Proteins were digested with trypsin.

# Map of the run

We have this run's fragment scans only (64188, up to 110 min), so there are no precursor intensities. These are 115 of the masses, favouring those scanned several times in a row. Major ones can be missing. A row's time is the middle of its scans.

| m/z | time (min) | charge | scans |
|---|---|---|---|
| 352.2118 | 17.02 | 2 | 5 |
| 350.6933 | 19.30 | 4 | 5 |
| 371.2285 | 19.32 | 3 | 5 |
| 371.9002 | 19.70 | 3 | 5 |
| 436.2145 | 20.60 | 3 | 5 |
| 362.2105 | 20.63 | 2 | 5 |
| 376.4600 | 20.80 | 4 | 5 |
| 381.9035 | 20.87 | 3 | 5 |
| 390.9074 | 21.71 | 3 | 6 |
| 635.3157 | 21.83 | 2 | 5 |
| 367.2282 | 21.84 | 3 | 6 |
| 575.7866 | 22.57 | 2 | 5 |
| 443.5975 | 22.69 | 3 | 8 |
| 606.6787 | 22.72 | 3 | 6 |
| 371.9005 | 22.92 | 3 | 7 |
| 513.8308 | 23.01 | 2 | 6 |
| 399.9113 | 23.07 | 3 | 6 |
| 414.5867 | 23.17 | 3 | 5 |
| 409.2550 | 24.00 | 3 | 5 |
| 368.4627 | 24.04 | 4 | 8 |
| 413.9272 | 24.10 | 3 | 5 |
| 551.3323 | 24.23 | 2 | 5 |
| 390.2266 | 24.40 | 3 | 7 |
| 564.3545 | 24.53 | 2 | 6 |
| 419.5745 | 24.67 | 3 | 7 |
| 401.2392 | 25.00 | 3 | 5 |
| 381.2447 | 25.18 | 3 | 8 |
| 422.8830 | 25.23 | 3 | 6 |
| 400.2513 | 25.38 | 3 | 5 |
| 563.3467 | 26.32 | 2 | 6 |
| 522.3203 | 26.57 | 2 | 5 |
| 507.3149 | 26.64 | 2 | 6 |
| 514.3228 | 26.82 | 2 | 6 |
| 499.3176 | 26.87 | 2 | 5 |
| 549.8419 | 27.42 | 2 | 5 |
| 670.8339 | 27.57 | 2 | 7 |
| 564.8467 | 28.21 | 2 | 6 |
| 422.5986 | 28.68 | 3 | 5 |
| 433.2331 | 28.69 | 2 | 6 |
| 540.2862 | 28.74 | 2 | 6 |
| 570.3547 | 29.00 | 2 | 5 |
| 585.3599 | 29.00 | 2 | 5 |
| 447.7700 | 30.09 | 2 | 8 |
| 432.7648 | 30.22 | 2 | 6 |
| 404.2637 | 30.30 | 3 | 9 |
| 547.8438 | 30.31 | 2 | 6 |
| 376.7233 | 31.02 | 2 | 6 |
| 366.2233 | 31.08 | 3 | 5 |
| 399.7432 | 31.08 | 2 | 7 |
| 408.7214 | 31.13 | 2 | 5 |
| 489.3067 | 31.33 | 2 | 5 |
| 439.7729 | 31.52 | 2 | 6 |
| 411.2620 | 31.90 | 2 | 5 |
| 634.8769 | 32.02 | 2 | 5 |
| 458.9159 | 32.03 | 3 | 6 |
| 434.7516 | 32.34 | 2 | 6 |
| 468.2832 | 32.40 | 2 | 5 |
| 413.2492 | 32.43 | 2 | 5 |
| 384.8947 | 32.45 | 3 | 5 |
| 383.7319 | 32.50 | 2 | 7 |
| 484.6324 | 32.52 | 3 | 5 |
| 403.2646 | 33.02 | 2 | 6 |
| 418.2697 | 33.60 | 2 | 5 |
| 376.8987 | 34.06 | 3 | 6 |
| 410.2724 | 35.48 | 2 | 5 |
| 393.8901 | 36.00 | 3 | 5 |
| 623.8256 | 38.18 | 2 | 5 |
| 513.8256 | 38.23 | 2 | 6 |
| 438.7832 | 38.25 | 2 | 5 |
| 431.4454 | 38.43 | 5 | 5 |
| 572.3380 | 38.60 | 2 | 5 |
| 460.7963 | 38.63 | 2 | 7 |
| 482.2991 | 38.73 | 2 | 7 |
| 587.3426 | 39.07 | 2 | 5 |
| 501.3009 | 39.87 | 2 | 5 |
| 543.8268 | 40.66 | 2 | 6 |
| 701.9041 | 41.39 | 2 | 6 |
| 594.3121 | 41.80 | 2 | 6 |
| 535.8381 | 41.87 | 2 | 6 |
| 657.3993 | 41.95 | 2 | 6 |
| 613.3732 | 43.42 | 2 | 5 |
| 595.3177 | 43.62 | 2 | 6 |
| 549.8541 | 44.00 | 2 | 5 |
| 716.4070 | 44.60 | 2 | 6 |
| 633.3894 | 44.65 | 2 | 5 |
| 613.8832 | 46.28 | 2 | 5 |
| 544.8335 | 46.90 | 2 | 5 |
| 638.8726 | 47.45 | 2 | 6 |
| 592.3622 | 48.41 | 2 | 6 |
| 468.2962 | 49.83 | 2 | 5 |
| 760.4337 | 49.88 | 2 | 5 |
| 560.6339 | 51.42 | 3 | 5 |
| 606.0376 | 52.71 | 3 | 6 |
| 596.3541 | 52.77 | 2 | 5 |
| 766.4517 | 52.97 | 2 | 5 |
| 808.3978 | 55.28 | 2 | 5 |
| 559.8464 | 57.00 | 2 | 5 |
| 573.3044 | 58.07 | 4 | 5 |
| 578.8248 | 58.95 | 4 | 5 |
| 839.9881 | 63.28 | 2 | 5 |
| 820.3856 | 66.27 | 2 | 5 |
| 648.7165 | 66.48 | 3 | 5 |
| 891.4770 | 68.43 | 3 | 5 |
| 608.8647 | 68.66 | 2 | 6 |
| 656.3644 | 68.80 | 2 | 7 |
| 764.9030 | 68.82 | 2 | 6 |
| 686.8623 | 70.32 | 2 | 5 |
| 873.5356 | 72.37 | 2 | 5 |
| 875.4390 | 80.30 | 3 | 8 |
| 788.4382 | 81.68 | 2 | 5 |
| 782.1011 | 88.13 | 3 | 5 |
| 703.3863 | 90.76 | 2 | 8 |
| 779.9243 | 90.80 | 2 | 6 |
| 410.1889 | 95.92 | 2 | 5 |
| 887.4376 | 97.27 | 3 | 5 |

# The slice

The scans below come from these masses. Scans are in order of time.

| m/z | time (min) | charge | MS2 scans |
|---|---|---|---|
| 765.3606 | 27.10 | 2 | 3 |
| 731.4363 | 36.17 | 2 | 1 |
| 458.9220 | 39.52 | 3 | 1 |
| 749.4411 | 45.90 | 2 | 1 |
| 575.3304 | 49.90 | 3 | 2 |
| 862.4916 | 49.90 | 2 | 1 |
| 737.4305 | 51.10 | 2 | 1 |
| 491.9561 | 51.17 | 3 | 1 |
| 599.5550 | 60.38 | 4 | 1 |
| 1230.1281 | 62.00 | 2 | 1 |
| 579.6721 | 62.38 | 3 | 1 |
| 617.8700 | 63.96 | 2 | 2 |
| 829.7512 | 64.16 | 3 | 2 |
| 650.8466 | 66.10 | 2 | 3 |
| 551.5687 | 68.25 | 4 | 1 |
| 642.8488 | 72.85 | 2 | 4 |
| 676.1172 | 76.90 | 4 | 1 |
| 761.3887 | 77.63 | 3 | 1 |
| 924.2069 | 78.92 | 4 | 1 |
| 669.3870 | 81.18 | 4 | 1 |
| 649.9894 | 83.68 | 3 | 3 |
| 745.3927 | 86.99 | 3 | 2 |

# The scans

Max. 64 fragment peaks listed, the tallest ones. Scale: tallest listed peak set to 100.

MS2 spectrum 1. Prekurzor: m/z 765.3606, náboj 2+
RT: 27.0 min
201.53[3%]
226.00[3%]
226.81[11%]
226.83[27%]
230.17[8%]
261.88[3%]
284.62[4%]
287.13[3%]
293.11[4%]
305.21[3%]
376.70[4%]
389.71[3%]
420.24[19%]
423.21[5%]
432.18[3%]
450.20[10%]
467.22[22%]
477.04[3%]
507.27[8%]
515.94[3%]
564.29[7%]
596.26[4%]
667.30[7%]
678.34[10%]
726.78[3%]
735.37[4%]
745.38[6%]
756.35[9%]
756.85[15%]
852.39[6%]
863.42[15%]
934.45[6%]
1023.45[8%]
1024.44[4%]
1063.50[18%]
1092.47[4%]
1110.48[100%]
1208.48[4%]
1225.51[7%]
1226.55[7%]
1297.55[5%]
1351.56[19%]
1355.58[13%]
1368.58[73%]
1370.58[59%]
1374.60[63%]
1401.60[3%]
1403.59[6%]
Call: (+304.21)-DSGNGQAEYER [0.99]
Explained peaks: {"467.22": "y3", "596.26": "y4", "667.30": "y5", "852.39": "y7", "1023.45": "y9", "1110.48": "y10", "420.24": "b1", "507.27": "b2", "564.29": "b3", "678.34": "b4", "735.37": "b5", "863.42": "b6", "934.45": "b7", "1063.50": "b8", "1226.55": "b9", "287.13": "y2-NH3", "450.20": "y3-NH3", "1092.47": "y10-H2O", "756.35": "precursor-H2O++", "756.85": "precursor-NH3++", "293.11": "int EY", "305.21": "whole tag"}

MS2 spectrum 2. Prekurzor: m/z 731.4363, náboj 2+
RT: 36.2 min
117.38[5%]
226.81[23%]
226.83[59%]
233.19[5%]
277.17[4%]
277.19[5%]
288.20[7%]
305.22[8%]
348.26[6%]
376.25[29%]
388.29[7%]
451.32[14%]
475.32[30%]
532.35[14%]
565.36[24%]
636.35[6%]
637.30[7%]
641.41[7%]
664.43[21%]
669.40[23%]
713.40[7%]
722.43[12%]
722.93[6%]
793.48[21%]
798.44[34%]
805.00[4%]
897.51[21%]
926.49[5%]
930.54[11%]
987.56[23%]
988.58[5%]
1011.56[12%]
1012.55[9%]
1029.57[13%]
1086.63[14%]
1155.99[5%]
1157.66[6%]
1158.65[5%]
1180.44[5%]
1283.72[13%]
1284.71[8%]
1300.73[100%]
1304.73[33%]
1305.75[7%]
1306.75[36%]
Call: (+304.21)-AVGHEVNK(+304.21) [0.99]
Explained peaks: {"451.32": "y1", "565.36": "y2", "664.43": "y3", "793.48": "y4", "930.54": "y5", "987.56": "y6", "1086.63": "y7", "376.25": "b1", "475.32": "b2", "532.35": "b3", "669.40": "b4", "798.44": "b5", "897.51": "b6", "1011.56": "b7", "348.26": "a1", "641.41": "a4", "722.43": "precursor-H2O++", "722.93": "precursor-NH3++", "305.22": "whole tag"}

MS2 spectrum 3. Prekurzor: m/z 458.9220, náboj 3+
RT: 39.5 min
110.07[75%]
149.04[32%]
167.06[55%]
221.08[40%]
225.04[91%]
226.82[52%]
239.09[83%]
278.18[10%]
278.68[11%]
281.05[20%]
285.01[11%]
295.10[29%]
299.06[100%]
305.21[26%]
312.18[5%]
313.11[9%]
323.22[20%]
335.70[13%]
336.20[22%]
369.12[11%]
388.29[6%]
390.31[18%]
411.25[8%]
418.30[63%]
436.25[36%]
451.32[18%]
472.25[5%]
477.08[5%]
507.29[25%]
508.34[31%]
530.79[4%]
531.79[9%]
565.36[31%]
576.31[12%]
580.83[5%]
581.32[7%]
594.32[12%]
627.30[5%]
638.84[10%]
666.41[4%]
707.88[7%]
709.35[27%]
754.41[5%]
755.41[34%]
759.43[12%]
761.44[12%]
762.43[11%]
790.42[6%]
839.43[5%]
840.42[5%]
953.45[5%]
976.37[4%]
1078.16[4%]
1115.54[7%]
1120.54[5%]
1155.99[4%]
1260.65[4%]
Call: (+304.21)-MASDTGGK(+304.21) [0.99]
Explained peaks: {"451.32": "y1", "508.34": "y2", "565.36": "y3", "666.41": "y4", "436.25": "b1", "507.29": "b2", "594.32": "b3", "709.35": "b4", "576.31": "b3-H2O", "305.21": "whole tag"}

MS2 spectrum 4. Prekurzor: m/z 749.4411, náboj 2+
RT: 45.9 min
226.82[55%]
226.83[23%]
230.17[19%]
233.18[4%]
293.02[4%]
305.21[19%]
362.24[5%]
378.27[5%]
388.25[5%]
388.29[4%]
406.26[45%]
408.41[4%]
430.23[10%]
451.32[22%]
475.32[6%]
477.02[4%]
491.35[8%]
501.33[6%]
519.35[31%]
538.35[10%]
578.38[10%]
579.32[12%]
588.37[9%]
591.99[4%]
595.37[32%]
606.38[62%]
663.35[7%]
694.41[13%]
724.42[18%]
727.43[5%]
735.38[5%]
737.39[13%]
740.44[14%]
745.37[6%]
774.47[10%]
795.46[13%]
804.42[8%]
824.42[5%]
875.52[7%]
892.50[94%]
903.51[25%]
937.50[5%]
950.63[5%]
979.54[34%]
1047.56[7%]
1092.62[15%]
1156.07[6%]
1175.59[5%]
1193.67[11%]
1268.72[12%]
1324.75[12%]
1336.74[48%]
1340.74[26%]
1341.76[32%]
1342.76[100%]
Call: (+304.21)-TLSPAEGSK(+304.21) [0.99]
Explained peaks: {"451.32": "y1", "538.35": "y2", "595.37": "y3", "724.42": "y4", "795.46": "y5", "892.50": "y6", "979.54": "y7", "1092.62": "y8", "406.26": "b1", "519.35": "b2", "606.38": "b3", "774.47": "b5", "903.51": "b6", "1047.56": "b8", "501.33": "b2-H2O", "588.37": "b3-H2O", "378.27": "a1", "491.35": "a2", "578.38": "a3", "875.52": "a6", "740.44": "precursor-H2O++", "305.21": "whole tag"}

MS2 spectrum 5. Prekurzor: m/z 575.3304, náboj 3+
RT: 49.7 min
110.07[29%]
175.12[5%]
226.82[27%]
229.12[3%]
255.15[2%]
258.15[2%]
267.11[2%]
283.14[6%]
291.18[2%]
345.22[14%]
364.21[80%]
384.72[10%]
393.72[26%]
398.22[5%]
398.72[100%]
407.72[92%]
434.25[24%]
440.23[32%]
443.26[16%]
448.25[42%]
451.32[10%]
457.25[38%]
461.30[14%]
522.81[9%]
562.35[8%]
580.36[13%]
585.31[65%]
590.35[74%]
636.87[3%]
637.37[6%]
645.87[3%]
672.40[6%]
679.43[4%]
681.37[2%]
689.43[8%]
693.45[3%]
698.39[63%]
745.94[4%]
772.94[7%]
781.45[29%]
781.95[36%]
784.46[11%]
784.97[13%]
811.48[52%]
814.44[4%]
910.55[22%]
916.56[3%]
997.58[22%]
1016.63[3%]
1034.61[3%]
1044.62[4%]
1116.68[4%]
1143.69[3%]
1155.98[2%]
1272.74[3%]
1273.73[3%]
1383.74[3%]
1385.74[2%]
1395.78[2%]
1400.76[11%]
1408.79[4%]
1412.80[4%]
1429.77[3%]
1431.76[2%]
Call: (+304.21)-GVEHSVILGAPGQR [0.99]
Explained peaks: {"175.12": "y1", "457.25": "y4", "585.31": "y6", "698.39": "y7", "811.48": "y8", "910.55": "y9", "997.58": "y10", "461.30": "b2", "590.35": "b3", "364.21": "b4++", "814.44": "b5", "407.72": "b5++", "440.23": "y4-NH3", "681.37": "y7-NH3", "398.72": "b5-H2O++", "448.25": "b6-H2O++", "562.35": "a3", "229.12": "int VE", "267.11": "int EH", "283.14": "int PGQ", "110.07": "Imm-H"}

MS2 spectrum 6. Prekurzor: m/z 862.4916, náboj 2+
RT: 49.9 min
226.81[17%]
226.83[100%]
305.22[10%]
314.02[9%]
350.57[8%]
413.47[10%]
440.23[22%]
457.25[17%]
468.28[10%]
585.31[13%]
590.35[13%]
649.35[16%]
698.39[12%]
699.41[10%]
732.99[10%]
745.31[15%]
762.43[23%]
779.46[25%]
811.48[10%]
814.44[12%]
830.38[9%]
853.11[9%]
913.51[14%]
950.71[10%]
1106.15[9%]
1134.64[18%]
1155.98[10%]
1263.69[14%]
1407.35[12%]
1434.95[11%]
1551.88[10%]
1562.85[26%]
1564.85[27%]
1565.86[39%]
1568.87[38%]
The same neutral mass as scan 5, at another charge and at about the same time. The peaks in common include that scan's b3, b5, y4, y6, y7 and y8.
Call: (+304.21)-GVEHSVILGAPGQR [0.99]
Explained peaks: {"457.25": "y4", "585.31": "y6", "698.39": "y7", "811.48": "y8", "1134.64": "y11", "1263.69": "y12", "590.35": "b3", "814.44": "b5", "913.51": "b6", "440.23": "y4-NH3", "305.22": "whole tag"}

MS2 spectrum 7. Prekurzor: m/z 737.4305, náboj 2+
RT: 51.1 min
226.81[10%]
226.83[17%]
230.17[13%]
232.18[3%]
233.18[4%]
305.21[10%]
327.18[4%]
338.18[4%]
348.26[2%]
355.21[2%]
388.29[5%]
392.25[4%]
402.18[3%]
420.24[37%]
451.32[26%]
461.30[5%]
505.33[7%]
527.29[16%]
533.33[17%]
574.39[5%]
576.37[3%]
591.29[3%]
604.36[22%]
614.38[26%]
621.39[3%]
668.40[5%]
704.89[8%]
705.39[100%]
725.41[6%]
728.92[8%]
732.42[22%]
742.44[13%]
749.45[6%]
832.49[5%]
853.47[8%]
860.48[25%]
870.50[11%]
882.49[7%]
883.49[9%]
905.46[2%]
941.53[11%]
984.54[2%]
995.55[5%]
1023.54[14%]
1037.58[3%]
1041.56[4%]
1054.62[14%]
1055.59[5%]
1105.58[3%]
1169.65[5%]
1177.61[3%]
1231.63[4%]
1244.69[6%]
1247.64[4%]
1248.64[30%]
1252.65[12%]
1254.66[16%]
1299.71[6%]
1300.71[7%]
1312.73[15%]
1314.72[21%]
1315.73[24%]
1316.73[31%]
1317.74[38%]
Call: (+304.21)-DLAQQYK(+304.21) [0.99]
Explained peaks: {"451.32": "y1", "614.38": "y2", "742.44": "y3", "870.50": "y4", "941.53": "y5", "1054.62": "y6", "420.24": "b1", "533.33": "b2", "604.36": "b3", "732.42": "b4", "860.48": "b5", "1023.54": "b6", "725.41": "y3-NH3", "853.47": "y4-NH3", "392.25": "a1", "505.33": "a2", "576.37": "a3", "832.49": "a5", "995.55": "a6", "728.92": "precursor-NH3++", "305.21": "whole tag"}

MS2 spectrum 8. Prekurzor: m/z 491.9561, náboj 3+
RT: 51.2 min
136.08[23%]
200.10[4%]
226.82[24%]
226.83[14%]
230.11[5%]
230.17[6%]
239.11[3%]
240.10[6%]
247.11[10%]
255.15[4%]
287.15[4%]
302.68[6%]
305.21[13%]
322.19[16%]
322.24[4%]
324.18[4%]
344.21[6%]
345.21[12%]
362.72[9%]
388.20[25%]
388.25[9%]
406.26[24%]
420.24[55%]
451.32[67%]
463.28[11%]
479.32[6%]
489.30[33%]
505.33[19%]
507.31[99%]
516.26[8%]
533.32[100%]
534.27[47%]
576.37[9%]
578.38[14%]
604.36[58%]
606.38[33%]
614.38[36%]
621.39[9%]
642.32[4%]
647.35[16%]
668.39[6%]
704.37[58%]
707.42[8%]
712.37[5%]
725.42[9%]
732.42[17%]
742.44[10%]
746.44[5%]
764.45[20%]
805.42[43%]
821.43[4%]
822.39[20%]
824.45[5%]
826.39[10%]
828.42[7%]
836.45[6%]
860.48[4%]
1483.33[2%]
Same neutral mass as scan 7, at another charge and at about the same time. Shared peaks include scan 7's b1, b2, b3, b4, b5, y1, y2 and y3.
Call: (+304.21)-DLAQQYK(+304.21) [0.99]
Explained peaks: {"451.32": "y1", "614.38": "y2", "742.44": "y3", "420.24": "b1", "533.32": "b2", "604.36": "b3", "732.42": "b4", "860.48": "b5", "725.42": "y3-NH3", "505.33": "a2", "576.37": "a3", "136.08": "Imm-Y", "305.21": "whole tag"}

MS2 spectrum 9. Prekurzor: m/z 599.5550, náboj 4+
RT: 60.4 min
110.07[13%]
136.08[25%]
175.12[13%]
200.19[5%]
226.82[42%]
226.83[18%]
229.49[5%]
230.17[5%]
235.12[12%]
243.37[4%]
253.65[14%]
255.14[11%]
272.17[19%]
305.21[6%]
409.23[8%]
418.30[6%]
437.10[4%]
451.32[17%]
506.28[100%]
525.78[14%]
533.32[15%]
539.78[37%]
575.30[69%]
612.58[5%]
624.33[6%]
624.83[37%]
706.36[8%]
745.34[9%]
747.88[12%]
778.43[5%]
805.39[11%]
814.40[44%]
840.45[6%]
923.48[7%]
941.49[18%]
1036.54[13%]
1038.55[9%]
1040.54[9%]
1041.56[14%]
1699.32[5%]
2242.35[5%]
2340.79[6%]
Call: (+304.21)-IDYSGTHAVYTDYVPHPR [0.99]
Explained peaks: {"175.12": "y1", "272.17": "y2", "409.23": "y3", "506.28": "y4", "253.65": "y4++", "418.30": "b1", "533.32": "b2", "840.45": "b5", "941.49": "b6", "539.78": "b7++", "575.30": "b8++", "624.83": "b9++", "706.36": "b10++", "814.40": "b12++", "255.14": "y2-NH3", "923.48": "b6-H2O", "747.88": "b11-H2O++", "805.39": "b12-H2O++", "235.12": "int PH", "110.07": "Imm-H", "136.08": "Imm-Y", "305.21": "whole tag"}

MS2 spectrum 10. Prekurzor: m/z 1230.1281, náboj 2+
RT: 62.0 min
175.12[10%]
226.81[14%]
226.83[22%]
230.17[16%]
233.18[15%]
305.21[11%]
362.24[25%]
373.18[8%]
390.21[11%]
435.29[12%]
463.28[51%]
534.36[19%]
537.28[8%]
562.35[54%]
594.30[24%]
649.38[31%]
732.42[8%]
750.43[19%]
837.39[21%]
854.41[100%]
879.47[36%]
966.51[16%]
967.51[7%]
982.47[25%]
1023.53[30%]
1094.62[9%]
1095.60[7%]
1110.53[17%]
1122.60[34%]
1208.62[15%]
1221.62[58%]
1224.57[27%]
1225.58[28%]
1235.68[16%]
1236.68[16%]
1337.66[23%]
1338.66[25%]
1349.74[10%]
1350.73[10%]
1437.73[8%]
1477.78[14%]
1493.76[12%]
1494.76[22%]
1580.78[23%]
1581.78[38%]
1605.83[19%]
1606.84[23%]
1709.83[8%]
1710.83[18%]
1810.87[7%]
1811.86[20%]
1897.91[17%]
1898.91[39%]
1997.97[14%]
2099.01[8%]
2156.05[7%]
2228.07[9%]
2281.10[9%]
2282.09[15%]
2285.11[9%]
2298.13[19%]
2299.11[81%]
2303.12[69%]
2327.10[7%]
Call: (+304.21)-GTVSTESGVLNQQPYGFNTR [0.99]
Explained peaks: {"175.12": "y1", "390.21": "y3", "537.28": "y4", "594.30": "y5", "854.41": "y7", "982.47": "y8", "1110.53": "y9", "1224.57": "y10", "1337.66": "y11", "1493.76": "y13", "1580.78": "y14", "1709.83": "y15", "1810.87": "y16", "1897.91": "y17", "362.24": "b1", "463.28": "b2", "562.35": "b3", "649.38": "b4", "750.43": "b5", "879.47": "b6", "966.51": "b7", "1023.53": "b8", "1122.60": "b9", "1235.68": "b10", "1477.78": "b12", "1605.83": "b13", "373.18": "y3-NH3", "837.39": "y7-NH3", "732.42": "b5-H2O", "435.29": "a2", "534.36": "a3", "1221.62": "precursor-NH3++", "305.21": "whole tag", "1225.58": "y10 iso1", "1236.68": "b10 iso1", "1338.66": "y11 iso1", "1494.76": "y13 iso1", "1581.78": "y14 iso1", "1606.84": "b13 iso1", "1898.91": "y17 iso1"}

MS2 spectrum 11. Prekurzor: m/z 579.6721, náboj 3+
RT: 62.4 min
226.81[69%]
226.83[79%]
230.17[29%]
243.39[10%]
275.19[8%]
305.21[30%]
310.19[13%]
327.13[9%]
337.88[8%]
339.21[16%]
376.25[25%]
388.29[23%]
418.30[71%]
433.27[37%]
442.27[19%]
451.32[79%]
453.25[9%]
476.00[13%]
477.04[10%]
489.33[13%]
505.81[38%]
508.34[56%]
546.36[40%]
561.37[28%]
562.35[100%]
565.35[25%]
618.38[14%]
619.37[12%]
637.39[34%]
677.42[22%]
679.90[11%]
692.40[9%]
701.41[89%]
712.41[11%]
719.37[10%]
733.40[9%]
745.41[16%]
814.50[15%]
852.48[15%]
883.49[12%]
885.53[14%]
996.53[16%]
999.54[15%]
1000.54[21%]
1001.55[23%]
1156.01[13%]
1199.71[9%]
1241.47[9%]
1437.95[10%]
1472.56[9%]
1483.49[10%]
Call: (+304.21)-IPEGLAGGTEGK(+304.21) [0.99]
Explained peaks: {"451.32": "y1", "508.34": "y2", "637.39": "y3", "852.48": "y6", "418.30": "b1", "701.41": "b4", "814.50": "b5", "885.53": "b6", "619.37": "y3-H2O", "310.19": "y3-H2O++", "453.25": "y7-H2O++", "305.21": "whole tag"}

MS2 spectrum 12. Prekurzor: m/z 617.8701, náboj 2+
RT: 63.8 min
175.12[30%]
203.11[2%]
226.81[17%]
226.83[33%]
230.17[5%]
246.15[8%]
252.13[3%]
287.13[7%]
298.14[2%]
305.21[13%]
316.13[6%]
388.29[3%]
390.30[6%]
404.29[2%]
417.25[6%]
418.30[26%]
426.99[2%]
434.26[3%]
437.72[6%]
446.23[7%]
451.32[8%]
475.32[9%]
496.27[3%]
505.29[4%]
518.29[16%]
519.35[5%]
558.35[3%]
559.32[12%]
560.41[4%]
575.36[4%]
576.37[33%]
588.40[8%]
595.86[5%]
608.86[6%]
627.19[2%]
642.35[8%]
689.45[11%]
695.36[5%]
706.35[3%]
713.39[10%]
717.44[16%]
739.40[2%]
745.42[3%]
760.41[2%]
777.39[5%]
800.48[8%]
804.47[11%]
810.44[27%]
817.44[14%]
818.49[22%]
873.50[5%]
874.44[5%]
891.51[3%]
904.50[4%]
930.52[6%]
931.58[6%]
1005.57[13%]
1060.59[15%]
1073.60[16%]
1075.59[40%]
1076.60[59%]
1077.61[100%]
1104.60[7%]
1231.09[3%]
Call: (+304.21)-LGLETIER [0.99]
Explained peaks: {"175.12": "y1", "417.25": "y3", "518.29": "y4", "760.41": "y6", "817.44": "y7", "418.30": "b1", "475.32": "b2", "588.40": "b3", "717.44": "b4", "818.49": "b5", "931.58": "b6", "287.13": "y2-NH3", "800.48": "b5-H2O", "390.30": "a1", "560.41": "a3", "608.86": "precursor-H2O++", "305.21": "whole tag"}
Probable second peptide in the scan: (+304.21)-ITGIDSSPAM(+15.99)IAEAR, 3+, precursor 618.00. Ions: y2 246.15, y4 446.23, b2 519.35, y5 559.32, b3 576.37, b4 689.45, y6 706.35, y7 777.39, b5 804.47, y8 874.44, b6 891.51, b8 1075.59

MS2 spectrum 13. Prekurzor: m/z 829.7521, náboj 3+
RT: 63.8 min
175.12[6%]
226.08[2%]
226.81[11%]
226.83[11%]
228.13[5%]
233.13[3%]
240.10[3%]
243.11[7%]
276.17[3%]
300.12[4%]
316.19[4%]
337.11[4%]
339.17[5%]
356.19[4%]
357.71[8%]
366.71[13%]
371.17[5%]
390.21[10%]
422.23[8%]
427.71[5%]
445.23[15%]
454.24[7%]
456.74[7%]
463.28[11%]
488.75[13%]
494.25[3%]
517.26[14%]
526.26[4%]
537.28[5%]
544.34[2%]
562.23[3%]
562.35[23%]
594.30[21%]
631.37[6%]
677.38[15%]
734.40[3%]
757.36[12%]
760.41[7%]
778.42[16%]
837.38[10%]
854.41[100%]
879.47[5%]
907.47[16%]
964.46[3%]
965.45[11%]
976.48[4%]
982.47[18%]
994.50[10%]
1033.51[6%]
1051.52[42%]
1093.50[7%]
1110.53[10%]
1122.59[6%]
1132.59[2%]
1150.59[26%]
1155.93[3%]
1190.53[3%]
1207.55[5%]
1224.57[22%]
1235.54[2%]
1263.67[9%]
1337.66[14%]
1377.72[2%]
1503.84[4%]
Against scan 10, this peptide measures about 27.99 Da heavier. Shared peaks include scan 10's y3, y4, y5, y7, y8, y9, y10 and y11. Shifted by that mass: scan 10's b4 to 677.38, b5 to 778.42, b6 to 907.47, b7 to 994.50, b8 to 1051.52.
Call: (+304.21)-GTVS(+27.99)TESGVLNQQPYGFNTR [0.70]; else (+304.21)-GTVST(+27.99)ESGVLNQQPYGFNTR [0.20]
The site of the modification is ambiguous.
Explained peaks for the leading candidate: {"175.12": "y1", "276.17": "y2", "390.21": "y3", "537.28": "y4", "594.30": "y5", "757.36": "y6", "854.41": "y7", "427.71": "y7++", "982.47": "y8", "1110.53": "y9", "1224.57": "y10", "1337.66": "y11", "463.28": "b2", "562.35": "b3", "677.38": "b4", "778.42": "b5", "907.47": "b6", "994.50": "b7", "1051.52": "b8", "1150.59": "b9", "1263.67": "b10", "1377.72": "b11", "837.38": "y7-NH3", "964.46": "y8-H2O", "965.45": "y8-NH3", "1093.50": "y9-NH3", "1207.55": "y10-NH3", "544.34": "b3-H2O", "760.41": "b5-H2O", "976.48": "b7-H2O", "1033.51": "b8-H2O", "879.47": "a6", "1122.59": "a9", "228.13": "int LN", "243.11": "int NQ", "356.19": "int LNQ", "371.17": "int NQQ"}

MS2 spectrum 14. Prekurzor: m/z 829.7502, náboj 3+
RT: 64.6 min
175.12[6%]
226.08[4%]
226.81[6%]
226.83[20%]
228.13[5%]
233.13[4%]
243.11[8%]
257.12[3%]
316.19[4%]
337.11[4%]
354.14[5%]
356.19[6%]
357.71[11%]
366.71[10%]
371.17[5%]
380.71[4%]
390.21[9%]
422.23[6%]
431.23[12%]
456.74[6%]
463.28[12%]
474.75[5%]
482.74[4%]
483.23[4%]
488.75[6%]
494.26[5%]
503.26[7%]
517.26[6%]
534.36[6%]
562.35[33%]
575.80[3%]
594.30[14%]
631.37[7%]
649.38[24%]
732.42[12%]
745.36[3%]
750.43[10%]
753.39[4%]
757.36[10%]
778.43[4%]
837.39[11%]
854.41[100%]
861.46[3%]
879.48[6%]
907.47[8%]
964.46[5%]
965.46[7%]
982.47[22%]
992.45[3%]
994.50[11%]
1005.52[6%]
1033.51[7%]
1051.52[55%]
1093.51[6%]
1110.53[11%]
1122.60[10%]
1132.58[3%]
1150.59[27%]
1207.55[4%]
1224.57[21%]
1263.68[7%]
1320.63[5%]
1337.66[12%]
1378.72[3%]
Against scan 10, this peptide measures about 27.99 Da heavier. Recurring here: that scan's y1, y3, y5, y7, y8, y9, y10 and y11. Moved by the same mass: scan 10's b7 to 994.50, b8 to 1051.52, b9 to 1150.59, b10 to 1263.68.
Call: (+304.21)-GTVSTES(+27.99)GVLNQQPYGFNTR [0.90]
Explained peaks: {"175.12": "y1", "390.21": "y3", "594.30": "y5", "757.36": "y6", "854.41": "y7", "982.47": "y8", "1110.53": "y9", "1224.57": "y10", "1337.66": "y11", "463.28": "b2", "562.35": "b3", "649.38": "b4", "750.43": "b5", "879.48": "b6", "994.50": "b7", "1051.52": "b8", "1150.59": "b9", "1263.68": "b10", "837.39": "y7-NH3", "964.46": "y8-H2O", "482.74": "y8-H2O++", "1093.51": "y9-NH3", "1207.55": "y10-NH3", "1320.63": "y11-NH3", "631.37": "b4-H2O", "732.42": "b5-H2O", "861.46": "b6-H2O", "1033.51": "b8-H2O", "1132.58": "b9-H2O", "534.36": "a3", "1122.60": "a9", "228.13": "int LN", "243.11": "int NQ", "257.12": "int QQ", "356.19": "int LNQ", "371.17": "int NQQ", "483.23": "y8-H2O++ iso1"}

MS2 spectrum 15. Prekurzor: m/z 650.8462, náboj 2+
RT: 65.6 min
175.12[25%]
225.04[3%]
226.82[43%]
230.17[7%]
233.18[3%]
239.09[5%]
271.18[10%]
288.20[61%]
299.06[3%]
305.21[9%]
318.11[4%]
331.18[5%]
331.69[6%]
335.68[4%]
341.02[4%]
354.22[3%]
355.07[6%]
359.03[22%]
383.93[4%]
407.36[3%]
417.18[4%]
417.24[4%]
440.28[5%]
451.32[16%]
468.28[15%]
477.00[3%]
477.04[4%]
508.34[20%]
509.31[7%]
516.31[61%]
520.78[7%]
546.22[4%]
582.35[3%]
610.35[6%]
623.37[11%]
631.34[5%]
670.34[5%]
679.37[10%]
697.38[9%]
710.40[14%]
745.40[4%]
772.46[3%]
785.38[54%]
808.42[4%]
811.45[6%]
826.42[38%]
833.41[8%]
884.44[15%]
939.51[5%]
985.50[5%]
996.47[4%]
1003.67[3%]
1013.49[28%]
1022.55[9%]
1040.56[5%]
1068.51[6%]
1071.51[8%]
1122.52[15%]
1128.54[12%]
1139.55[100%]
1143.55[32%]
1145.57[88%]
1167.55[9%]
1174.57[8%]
Call: (+304.21)-YW(+15.99)DVELR [0.90]
Explained peaks: {"175.12": "y1", "288.20": "y2", "417.24": "y3", "516.31": "y4", "631.34": "y5", "833.41": "y6", "468.28": "b1", "670.34": "b2", "785.38": "b3", "884.44": "b4", "1013.49": "b5", "271.18": "y2-NH3", "440.28": "a1", "985.50": "a5", "417.18": "int W(+15.99)DV", "546.22": "int W(+15.99)DVE", "305.21": "whole tag"}

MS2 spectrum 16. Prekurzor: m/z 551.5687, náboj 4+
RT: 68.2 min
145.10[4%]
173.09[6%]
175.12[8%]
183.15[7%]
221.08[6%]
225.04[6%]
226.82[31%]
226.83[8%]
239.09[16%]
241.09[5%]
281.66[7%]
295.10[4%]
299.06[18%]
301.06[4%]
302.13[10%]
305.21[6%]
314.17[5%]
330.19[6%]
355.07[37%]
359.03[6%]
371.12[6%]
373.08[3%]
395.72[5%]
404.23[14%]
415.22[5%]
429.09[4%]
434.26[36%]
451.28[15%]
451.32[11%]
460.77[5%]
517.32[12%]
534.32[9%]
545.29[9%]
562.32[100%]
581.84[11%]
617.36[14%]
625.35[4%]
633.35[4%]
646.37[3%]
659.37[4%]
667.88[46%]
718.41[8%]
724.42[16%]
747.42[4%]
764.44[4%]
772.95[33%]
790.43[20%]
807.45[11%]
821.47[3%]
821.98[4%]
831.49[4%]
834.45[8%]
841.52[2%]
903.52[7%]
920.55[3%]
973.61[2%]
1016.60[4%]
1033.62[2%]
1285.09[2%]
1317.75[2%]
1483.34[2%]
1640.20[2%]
Call: (+304.21)-EQPPITAELLPEIHRR [0.99]
Explained peaks: {"175.12": "y1", "807.45": "y6", "404.23": "y6++", "920.55": "y7", "460.77": "y7++", "1033.62": "y8", "517.32": "y8++", "581.84": "y9++", "617.36": "y10++", "667.88": "y11++", "724.42": "y12++", "772.95": "y13++", "821.47": "y14++", "434.26": "b1", "562.32": "b2", "659.37": "b3", "790.43": "y6-NH3", "395.72": "y6-NH3++", "903.52": "y7-NH3", "1016.60": "y8-NH3", "764.44": "y13-NH3++", "545.29": "b2-NH3", "534.32": "a2", "145.10": "int TA-CO", "173.09": "int TA", "302.13": "int TAE", "314.17": "int AEL", "415.22": "int ITAE", "625.35": "int PITAEL", "633.35": "int PEIHR", "305.21": "whole tag", "821.98": "y14++ iso1"}

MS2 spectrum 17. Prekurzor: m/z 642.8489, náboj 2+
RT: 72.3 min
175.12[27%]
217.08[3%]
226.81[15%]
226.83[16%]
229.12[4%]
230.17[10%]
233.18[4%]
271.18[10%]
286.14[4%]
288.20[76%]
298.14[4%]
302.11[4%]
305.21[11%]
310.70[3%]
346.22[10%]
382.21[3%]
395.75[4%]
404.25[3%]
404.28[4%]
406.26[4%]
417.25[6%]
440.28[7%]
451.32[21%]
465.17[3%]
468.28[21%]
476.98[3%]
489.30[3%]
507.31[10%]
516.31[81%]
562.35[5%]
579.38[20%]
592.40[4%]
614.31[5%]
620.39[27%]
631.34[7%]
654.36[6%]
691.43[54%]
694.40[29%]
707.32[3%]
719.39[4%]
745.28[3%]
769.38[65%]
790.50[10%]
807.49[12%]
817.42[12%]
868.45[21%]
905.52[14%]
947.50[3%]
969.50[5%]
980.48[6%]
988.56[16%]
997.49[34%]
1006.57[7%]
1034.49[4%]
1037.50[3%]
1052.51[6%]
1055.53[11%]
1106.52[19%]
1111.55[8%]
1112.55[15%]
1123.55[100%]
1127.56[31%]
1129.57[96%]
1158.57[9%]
Compared with scan 15, the neutral mass is about 15.99 Da lighter. Recurring here: scan 15's b1, y1, y2, y3, y4 and y5. Moved by the same mass: that scan's b2 to 654.36, b3 to 769.38, b4 to 868.45, b5 to 997.49, y6 to 817.42.
Call: (+304.21)-YWDVELR [0.99]
Explained peaks: {"175.12": "y1", "288.20": "y2", "417.25": "y3", "516.31": "y4", "631.34": "y5", "817.42": "y6", "468.28": "b1", "654.36": "b2", "769.38": "b3", "868.45": "b4", "997.49": "b5", "271.18": "y2-NH3", "614.31": "y5-NH3", "440.28": "a1", "969.50": "a5", "305.21": "whole tag"}

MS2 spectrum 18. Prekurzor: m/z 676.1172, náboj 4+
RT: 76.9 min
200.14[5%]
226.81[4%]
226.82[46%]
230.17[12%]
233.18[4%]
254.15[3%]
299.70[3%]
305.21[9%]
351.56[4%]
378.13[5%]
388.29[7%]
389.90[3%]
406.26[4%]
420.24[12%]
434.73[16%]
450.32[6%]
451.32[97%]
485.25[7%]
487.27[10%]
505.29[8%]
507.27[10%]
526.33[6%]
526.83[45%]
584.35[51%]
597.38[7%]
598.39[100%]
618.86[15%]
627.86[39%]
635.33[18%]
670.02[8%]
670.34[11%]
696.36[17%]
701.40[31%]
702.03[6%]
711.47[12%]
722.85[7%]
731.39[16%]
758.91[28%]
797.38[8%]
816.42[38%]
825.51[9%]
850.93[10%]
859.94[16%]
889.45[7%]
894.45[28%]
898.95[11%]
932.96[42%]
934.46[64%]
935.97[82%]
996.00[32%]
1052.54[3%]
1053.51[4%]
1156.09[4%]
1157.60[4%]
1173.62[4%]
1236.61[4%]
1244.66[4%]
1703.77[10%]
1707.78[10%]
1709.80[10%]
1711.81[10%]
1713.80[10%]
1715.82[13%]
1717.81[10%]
Call: (+304.21)-DSLK(+304.21)DSFDDSSANLFK(+304.21) [0.99]
Explained peaks: {"451.32": "y1", "598.39": "y2", "299.70": "y2++", "711.47": "y3", "825.51": "y4", "420.24": "b1", "507.27": "b2", "526.83": "b4++", "584.35": "b5++", "627.86": "b6++", "701.40": "b7++", "758.91": "b8++", "816.42": "b9++", "859.94": "b10++", "996.00": "b13++", "1052.54": "b14++", "618.86": "b6-H2O++", "850.93": "b10-H2O++", "894.45": "b11-H2O++", "378.13": "int FDD", "305.21": "whole tag"}

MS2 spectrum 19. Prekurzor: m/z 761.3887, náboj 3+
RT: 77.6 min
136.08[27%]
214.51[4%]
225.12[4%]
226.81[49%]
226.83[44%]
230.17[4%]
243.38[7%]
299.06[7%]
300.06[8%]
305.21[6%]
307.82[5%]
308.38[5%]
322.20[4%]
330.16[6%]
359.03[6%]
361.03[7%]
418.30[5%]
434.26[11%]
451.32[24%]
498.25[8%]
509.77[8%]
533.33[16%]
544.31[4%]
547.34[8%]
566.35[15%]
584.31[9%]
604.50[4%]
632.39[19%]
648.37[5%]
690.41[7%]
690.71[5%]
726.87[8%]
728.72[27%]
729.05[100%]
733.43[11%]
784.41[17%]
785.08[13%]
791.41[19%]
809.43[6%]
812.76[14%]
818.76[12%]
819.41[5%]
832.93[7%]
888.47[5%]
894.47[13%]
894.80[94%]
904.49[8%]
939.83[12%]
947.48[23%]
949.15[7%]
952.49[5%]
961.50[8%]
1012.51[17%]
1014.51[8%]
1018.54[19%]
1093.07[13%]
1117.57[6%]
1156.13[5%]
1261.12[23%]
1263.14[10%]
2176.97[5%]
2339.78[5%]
Call: (+304.21)-IEEDLGGM(+15.99)GLYW(+31.99)DK(+304.21) [0.90]
Explained peaks: {"451.32": "y1", "566.35": "y2", "784.41": "y3", "947.48": "y4", "418.30": "b1", "547.34": "b2", "791.41": "b4", "904.49": "b5", "1018.54": "b7", "136.08": "Imm-Y", "305.21": "whole tag"}

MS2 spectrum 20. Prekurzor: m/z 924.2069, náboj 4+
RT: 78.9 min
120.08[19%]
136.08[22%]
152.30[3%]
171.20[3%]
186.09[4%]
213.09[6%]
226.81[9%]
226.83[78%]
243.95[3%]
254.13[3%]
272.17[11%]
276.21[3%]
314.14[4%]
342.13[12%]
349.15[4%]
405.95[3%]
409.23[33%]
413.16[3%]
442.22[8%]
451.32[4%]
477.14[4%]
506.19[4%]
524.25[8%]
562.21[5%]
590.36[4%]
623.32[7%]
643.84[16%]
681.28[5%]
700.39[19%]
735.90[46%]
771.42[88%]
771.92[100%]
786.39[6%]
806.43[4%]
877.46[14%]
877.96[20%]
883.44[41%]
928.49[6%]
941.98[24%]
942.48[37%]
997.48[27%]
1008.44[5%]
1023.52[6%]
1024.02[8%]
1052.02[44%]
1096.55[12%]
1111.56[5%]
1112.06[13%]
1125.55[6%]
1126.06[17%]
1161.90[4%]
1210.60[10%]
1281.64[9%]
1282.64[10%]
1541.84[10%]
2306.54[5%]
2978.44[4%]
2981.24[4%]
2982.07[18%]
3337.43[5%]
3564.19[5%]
Call: (+304.21)-ERPPTTWNLAAPDEYGFYANVNPYVDHPR [0.99]
Explained peaks: {"272.17": "y2", "409.23": "y3", "524.25": "y4", "623.32": "y5", "786.39": "y6", "883.44": "y7", "442.22": "y7++", "997.48": "y8", "1096.55": "y9", "1210.60": "y10", "1281.64": "y11", "590.36": "b2", "643.84": "b8++", "700.39": "b9++", "735.90": "b10++", "1541.84": "b11", "771.42": "b11++", "877.46": "b13++", "941.98": "b14++", "1023.52": "b15++", "1052.02": "b16++", "1125.55": "b17++", "186.09": "int AN", "213.09": "int PD", "342.13": "int PDE", "349.15": "int YAN", "413.16": "int APDE", "562.21": "int PDEYG", "120.08": "Imm-F", "136.08": "Imm-Y", "771.92": "b11++ iso1", "877.96": "b13++ iso1", "942.48": "b14++ iso1", "1024.02": "b15++ iso1", "1126.06": "b17++ iso1", "1282.64": "y11 iso1"}

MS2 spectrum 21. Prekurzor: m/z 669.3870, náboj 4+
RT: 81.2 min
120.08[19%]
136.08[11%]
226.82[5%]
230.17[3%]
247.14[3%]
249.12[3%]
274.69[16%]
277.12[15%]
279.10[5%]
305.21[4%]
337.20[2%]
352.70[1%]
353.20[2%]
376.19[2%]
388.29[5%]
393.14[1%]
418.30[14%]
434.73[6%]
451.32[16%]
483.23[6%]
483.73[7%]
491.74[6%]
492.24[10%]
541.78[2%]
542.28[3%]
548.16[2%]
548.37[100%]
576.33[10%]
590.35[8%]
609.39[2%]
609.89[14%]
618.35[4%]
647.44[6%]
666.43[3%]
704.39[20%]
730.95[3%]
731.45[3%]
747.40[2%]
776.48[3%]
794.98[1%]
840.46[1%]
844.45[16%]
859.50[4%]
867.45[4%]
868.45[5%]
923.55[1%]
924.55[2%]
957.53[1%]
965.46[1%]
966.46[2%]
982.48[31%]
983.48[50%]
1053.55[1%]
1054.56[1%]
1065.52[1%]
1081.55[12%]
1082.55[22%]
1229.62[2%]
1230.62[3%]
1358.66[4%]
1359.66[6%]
Call: (+304.21)-GVDPLK(+304.21)LEQELPESGVSLR [0.90]
Explained peaks: {"618.35": "y6", "747.40": "y7", "844.45": "y8", "957.53": "y9", "576.33": "b3", "609.89": "b6++", "666.43": "b7++", "730.95": "b8++", "794.98": "b9++", "859.50": "b10++", "305.21": "whole tag", "731.45": "b8++ iso1"}
Probable second peptide in the scan: (+304.21)-LGDNYDVFEVPK(+304.21), 3+, precursor 668.70. Ions: y1 451.32, y2 548.37, b3 590.35, y3 647.44, b4 704.39, y4 776.48, b5 867.45, y5 923.55, b6 982.48, b7 1081.55

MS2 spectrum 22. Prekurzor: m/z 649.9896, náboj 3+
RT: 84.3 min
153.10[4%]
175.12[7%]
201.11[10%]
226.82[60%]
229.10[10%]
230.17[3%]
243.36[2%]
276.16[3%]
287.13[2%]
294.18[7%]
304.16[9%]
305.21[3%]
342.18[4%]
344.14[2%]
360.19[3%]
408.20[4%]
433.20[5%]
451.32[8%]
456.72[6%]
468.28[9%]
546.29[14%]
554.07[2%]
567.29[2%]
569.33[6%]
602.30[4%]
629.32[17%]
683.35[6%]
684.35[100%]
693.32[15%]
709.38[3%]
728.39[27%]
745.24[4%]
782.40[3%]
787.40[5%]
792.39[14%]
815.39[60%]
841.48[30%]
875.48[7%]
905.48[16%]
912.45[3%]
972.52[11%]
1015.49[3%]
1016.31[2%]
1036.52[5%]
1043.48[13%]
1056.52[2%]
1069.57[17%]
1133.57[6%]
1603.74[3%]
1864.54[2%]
Call: (+304.21)-YTDMPMLVM(+15.99)LEER [0.99]
Explained peaks: {"175.12": "y1", "304.16": "y2", "433.20": "y3", "546.29": "y4", "693.32": "y5", "792.39": "y6", "905.48": "y7", "1036.52": "y8", "1133.57": "y9", "567.29": "y9++", "468.28": "b1", "569.33": "b2", "684.35": "b3", "815.39": "b4", "912.45": "b5", "1043.48": "b6", "287.13": "y2-NH3", "629.32": "y5-CH4SO", "728.39": "y6-CH4SO", "841.48": "y7-CH4SO", "972.52": "y8-CH4SO", "1069.57": "y9-CH4SO", "787.40": "a4", "1015.49": "a6", "201.11": "int MP-CO", "229.10": "int MP", "342.18": "int PML", "360.19": "int LVM(+15.99)", "305.21": "whole tag"}

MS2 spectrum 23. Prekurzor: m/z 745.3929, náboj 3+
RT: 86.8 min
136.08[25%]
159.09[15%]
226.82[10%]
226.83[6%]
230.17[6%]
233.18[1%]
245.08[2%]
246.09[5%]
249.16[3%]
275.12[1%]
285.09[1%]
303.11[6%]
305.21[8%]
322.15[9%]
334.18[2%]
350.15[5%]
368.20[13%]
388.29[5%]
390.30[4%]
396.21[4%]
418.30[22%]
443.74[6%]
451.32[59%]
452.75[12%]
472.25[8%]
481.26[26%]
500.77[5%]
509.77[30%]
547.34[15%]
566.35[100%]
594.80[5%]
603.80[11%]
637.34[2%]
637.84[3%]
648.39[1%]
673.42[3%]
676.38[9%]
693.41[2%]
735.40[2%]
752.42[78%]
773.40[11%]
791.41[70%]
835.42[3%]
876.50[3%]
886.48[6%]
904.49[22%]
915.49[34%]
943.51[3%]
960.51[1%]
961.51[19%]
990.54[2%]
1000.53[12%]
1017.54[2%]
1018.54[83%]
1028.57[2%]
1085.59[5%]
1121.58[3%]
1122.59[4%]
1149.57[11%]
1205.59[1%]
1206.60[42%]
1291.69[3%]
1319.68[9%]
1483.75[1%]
Compared with scan 19, the neutral mass is about 47.99 Da lighter. Recurring here: scan 19's b1, b2, b4, b5, b7, y1 and y2.
Call: (+304.21)-IEEDLGGMGLYWDK(+304.21) [0.99]
Explained peaks: {"451.32": "y1", "566.35": "y2", "752.42": "y3", "915.49": "y4", "1028.57": "y5", "1085.59": "y6", "418.30": "b1", "547.34": "b2", "676.38": "b3", "791.41": "b4", "904.49": "b5", "961.51": "b6", "1018.54": "b7", "1149.57": "b8", "1206.60": "b9", "1319.68": "b10", "735.40": "y3-NH3", "368.20": "y3-NH3++", "835.42": "y12-H2O++", "773.40": "b4-H2O", "886.48": "b5-H2O", "943.51": "b6-H2O", "1000.53": "b7-H2O", "390.30": "a1", "648.39": "a3", "876.50": "a5", "990.54": "a7", "1121.58": "a8", "1291.69": "a10", "245.08": "int ED", "246.09": "int GGM", "303.11": "int GGMG", "322.15": "int YW-CO", "334.18": "int GLY", "350.15": "int YW", "136.08": "Imm-Y", "159.09": "Imm-W", "305.21": "whole tag", "1122.59": "a8 iso1"}

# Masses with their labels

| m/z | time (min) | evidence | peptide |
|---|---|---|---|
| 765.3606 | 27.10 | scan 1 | (+304.21)-DSGNGQAEYER |
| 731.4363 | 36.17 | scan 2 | (+304.21)-AVGHEVNK(+304.21) |
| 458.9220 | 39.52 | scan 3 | (+304.21)-MASDTGGK(+304.21) |
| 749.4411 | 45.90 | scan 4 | (+304.21)-TLSPAEGSK(+304.21) |
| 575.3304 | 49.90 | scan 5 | (+304.21)-GVEHSVILGAPGQR |
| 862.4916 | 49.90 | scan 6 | (+304.21)-GVEHSVILGAPGQR |
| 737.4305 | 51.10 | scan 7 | (+304.21)-DLAQQYK(+304.21) |
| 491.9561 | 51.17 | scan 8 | (+304.21)-DLAQQYK(+304.21) |
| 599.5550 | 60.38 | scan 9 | (+304.21)-IDYSGTHAVYTDYVPHPR |
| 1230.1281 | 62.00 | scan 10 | (+304.21)-GTVSTESGVLNQQPYGFNTR |
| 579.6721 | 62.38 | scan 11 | (+304.21)-IPEGLAGGTEGK(+304.21) |
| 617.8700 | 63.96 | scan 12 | (+304.21)-LGLETIER |
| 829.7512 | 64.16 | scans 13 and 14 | (+304.21)-GTVSTES(+27.99)GVLNQQPYGFNTR |
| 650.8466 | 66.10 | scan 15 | (+304.21)-YW(+15.99)DVELR |
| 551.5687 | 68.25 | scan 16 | (+304.21)-EQPPITAELLPEIHRR |
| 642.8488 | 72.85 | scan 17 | (+304.21)-YWDVELR |
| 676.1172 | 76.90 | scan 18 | (+304.21)-DSLK(+304.21)DSFDDSSANLFK(+304.21) |
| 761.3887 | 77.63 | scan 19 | (+304.21)-IEEDLGGM(+15.99)GLYW(+31.99)DK(+304.21) |
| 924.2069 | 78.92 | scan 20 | (+304.21)-ERPPTTWNLAAPDEYGFYANVNPYVDHPR |
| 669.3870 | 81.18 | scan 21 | (+304.21)-GVDPLK(+304.21)LEQELPESGVSLR |
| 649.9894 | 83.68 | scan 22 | (+304.21)-YTDMPMLVM(+15.99)LEER |
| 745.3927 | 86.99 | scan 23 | (+304.21)-IEEDLGGMGLYWDK(+304.21) |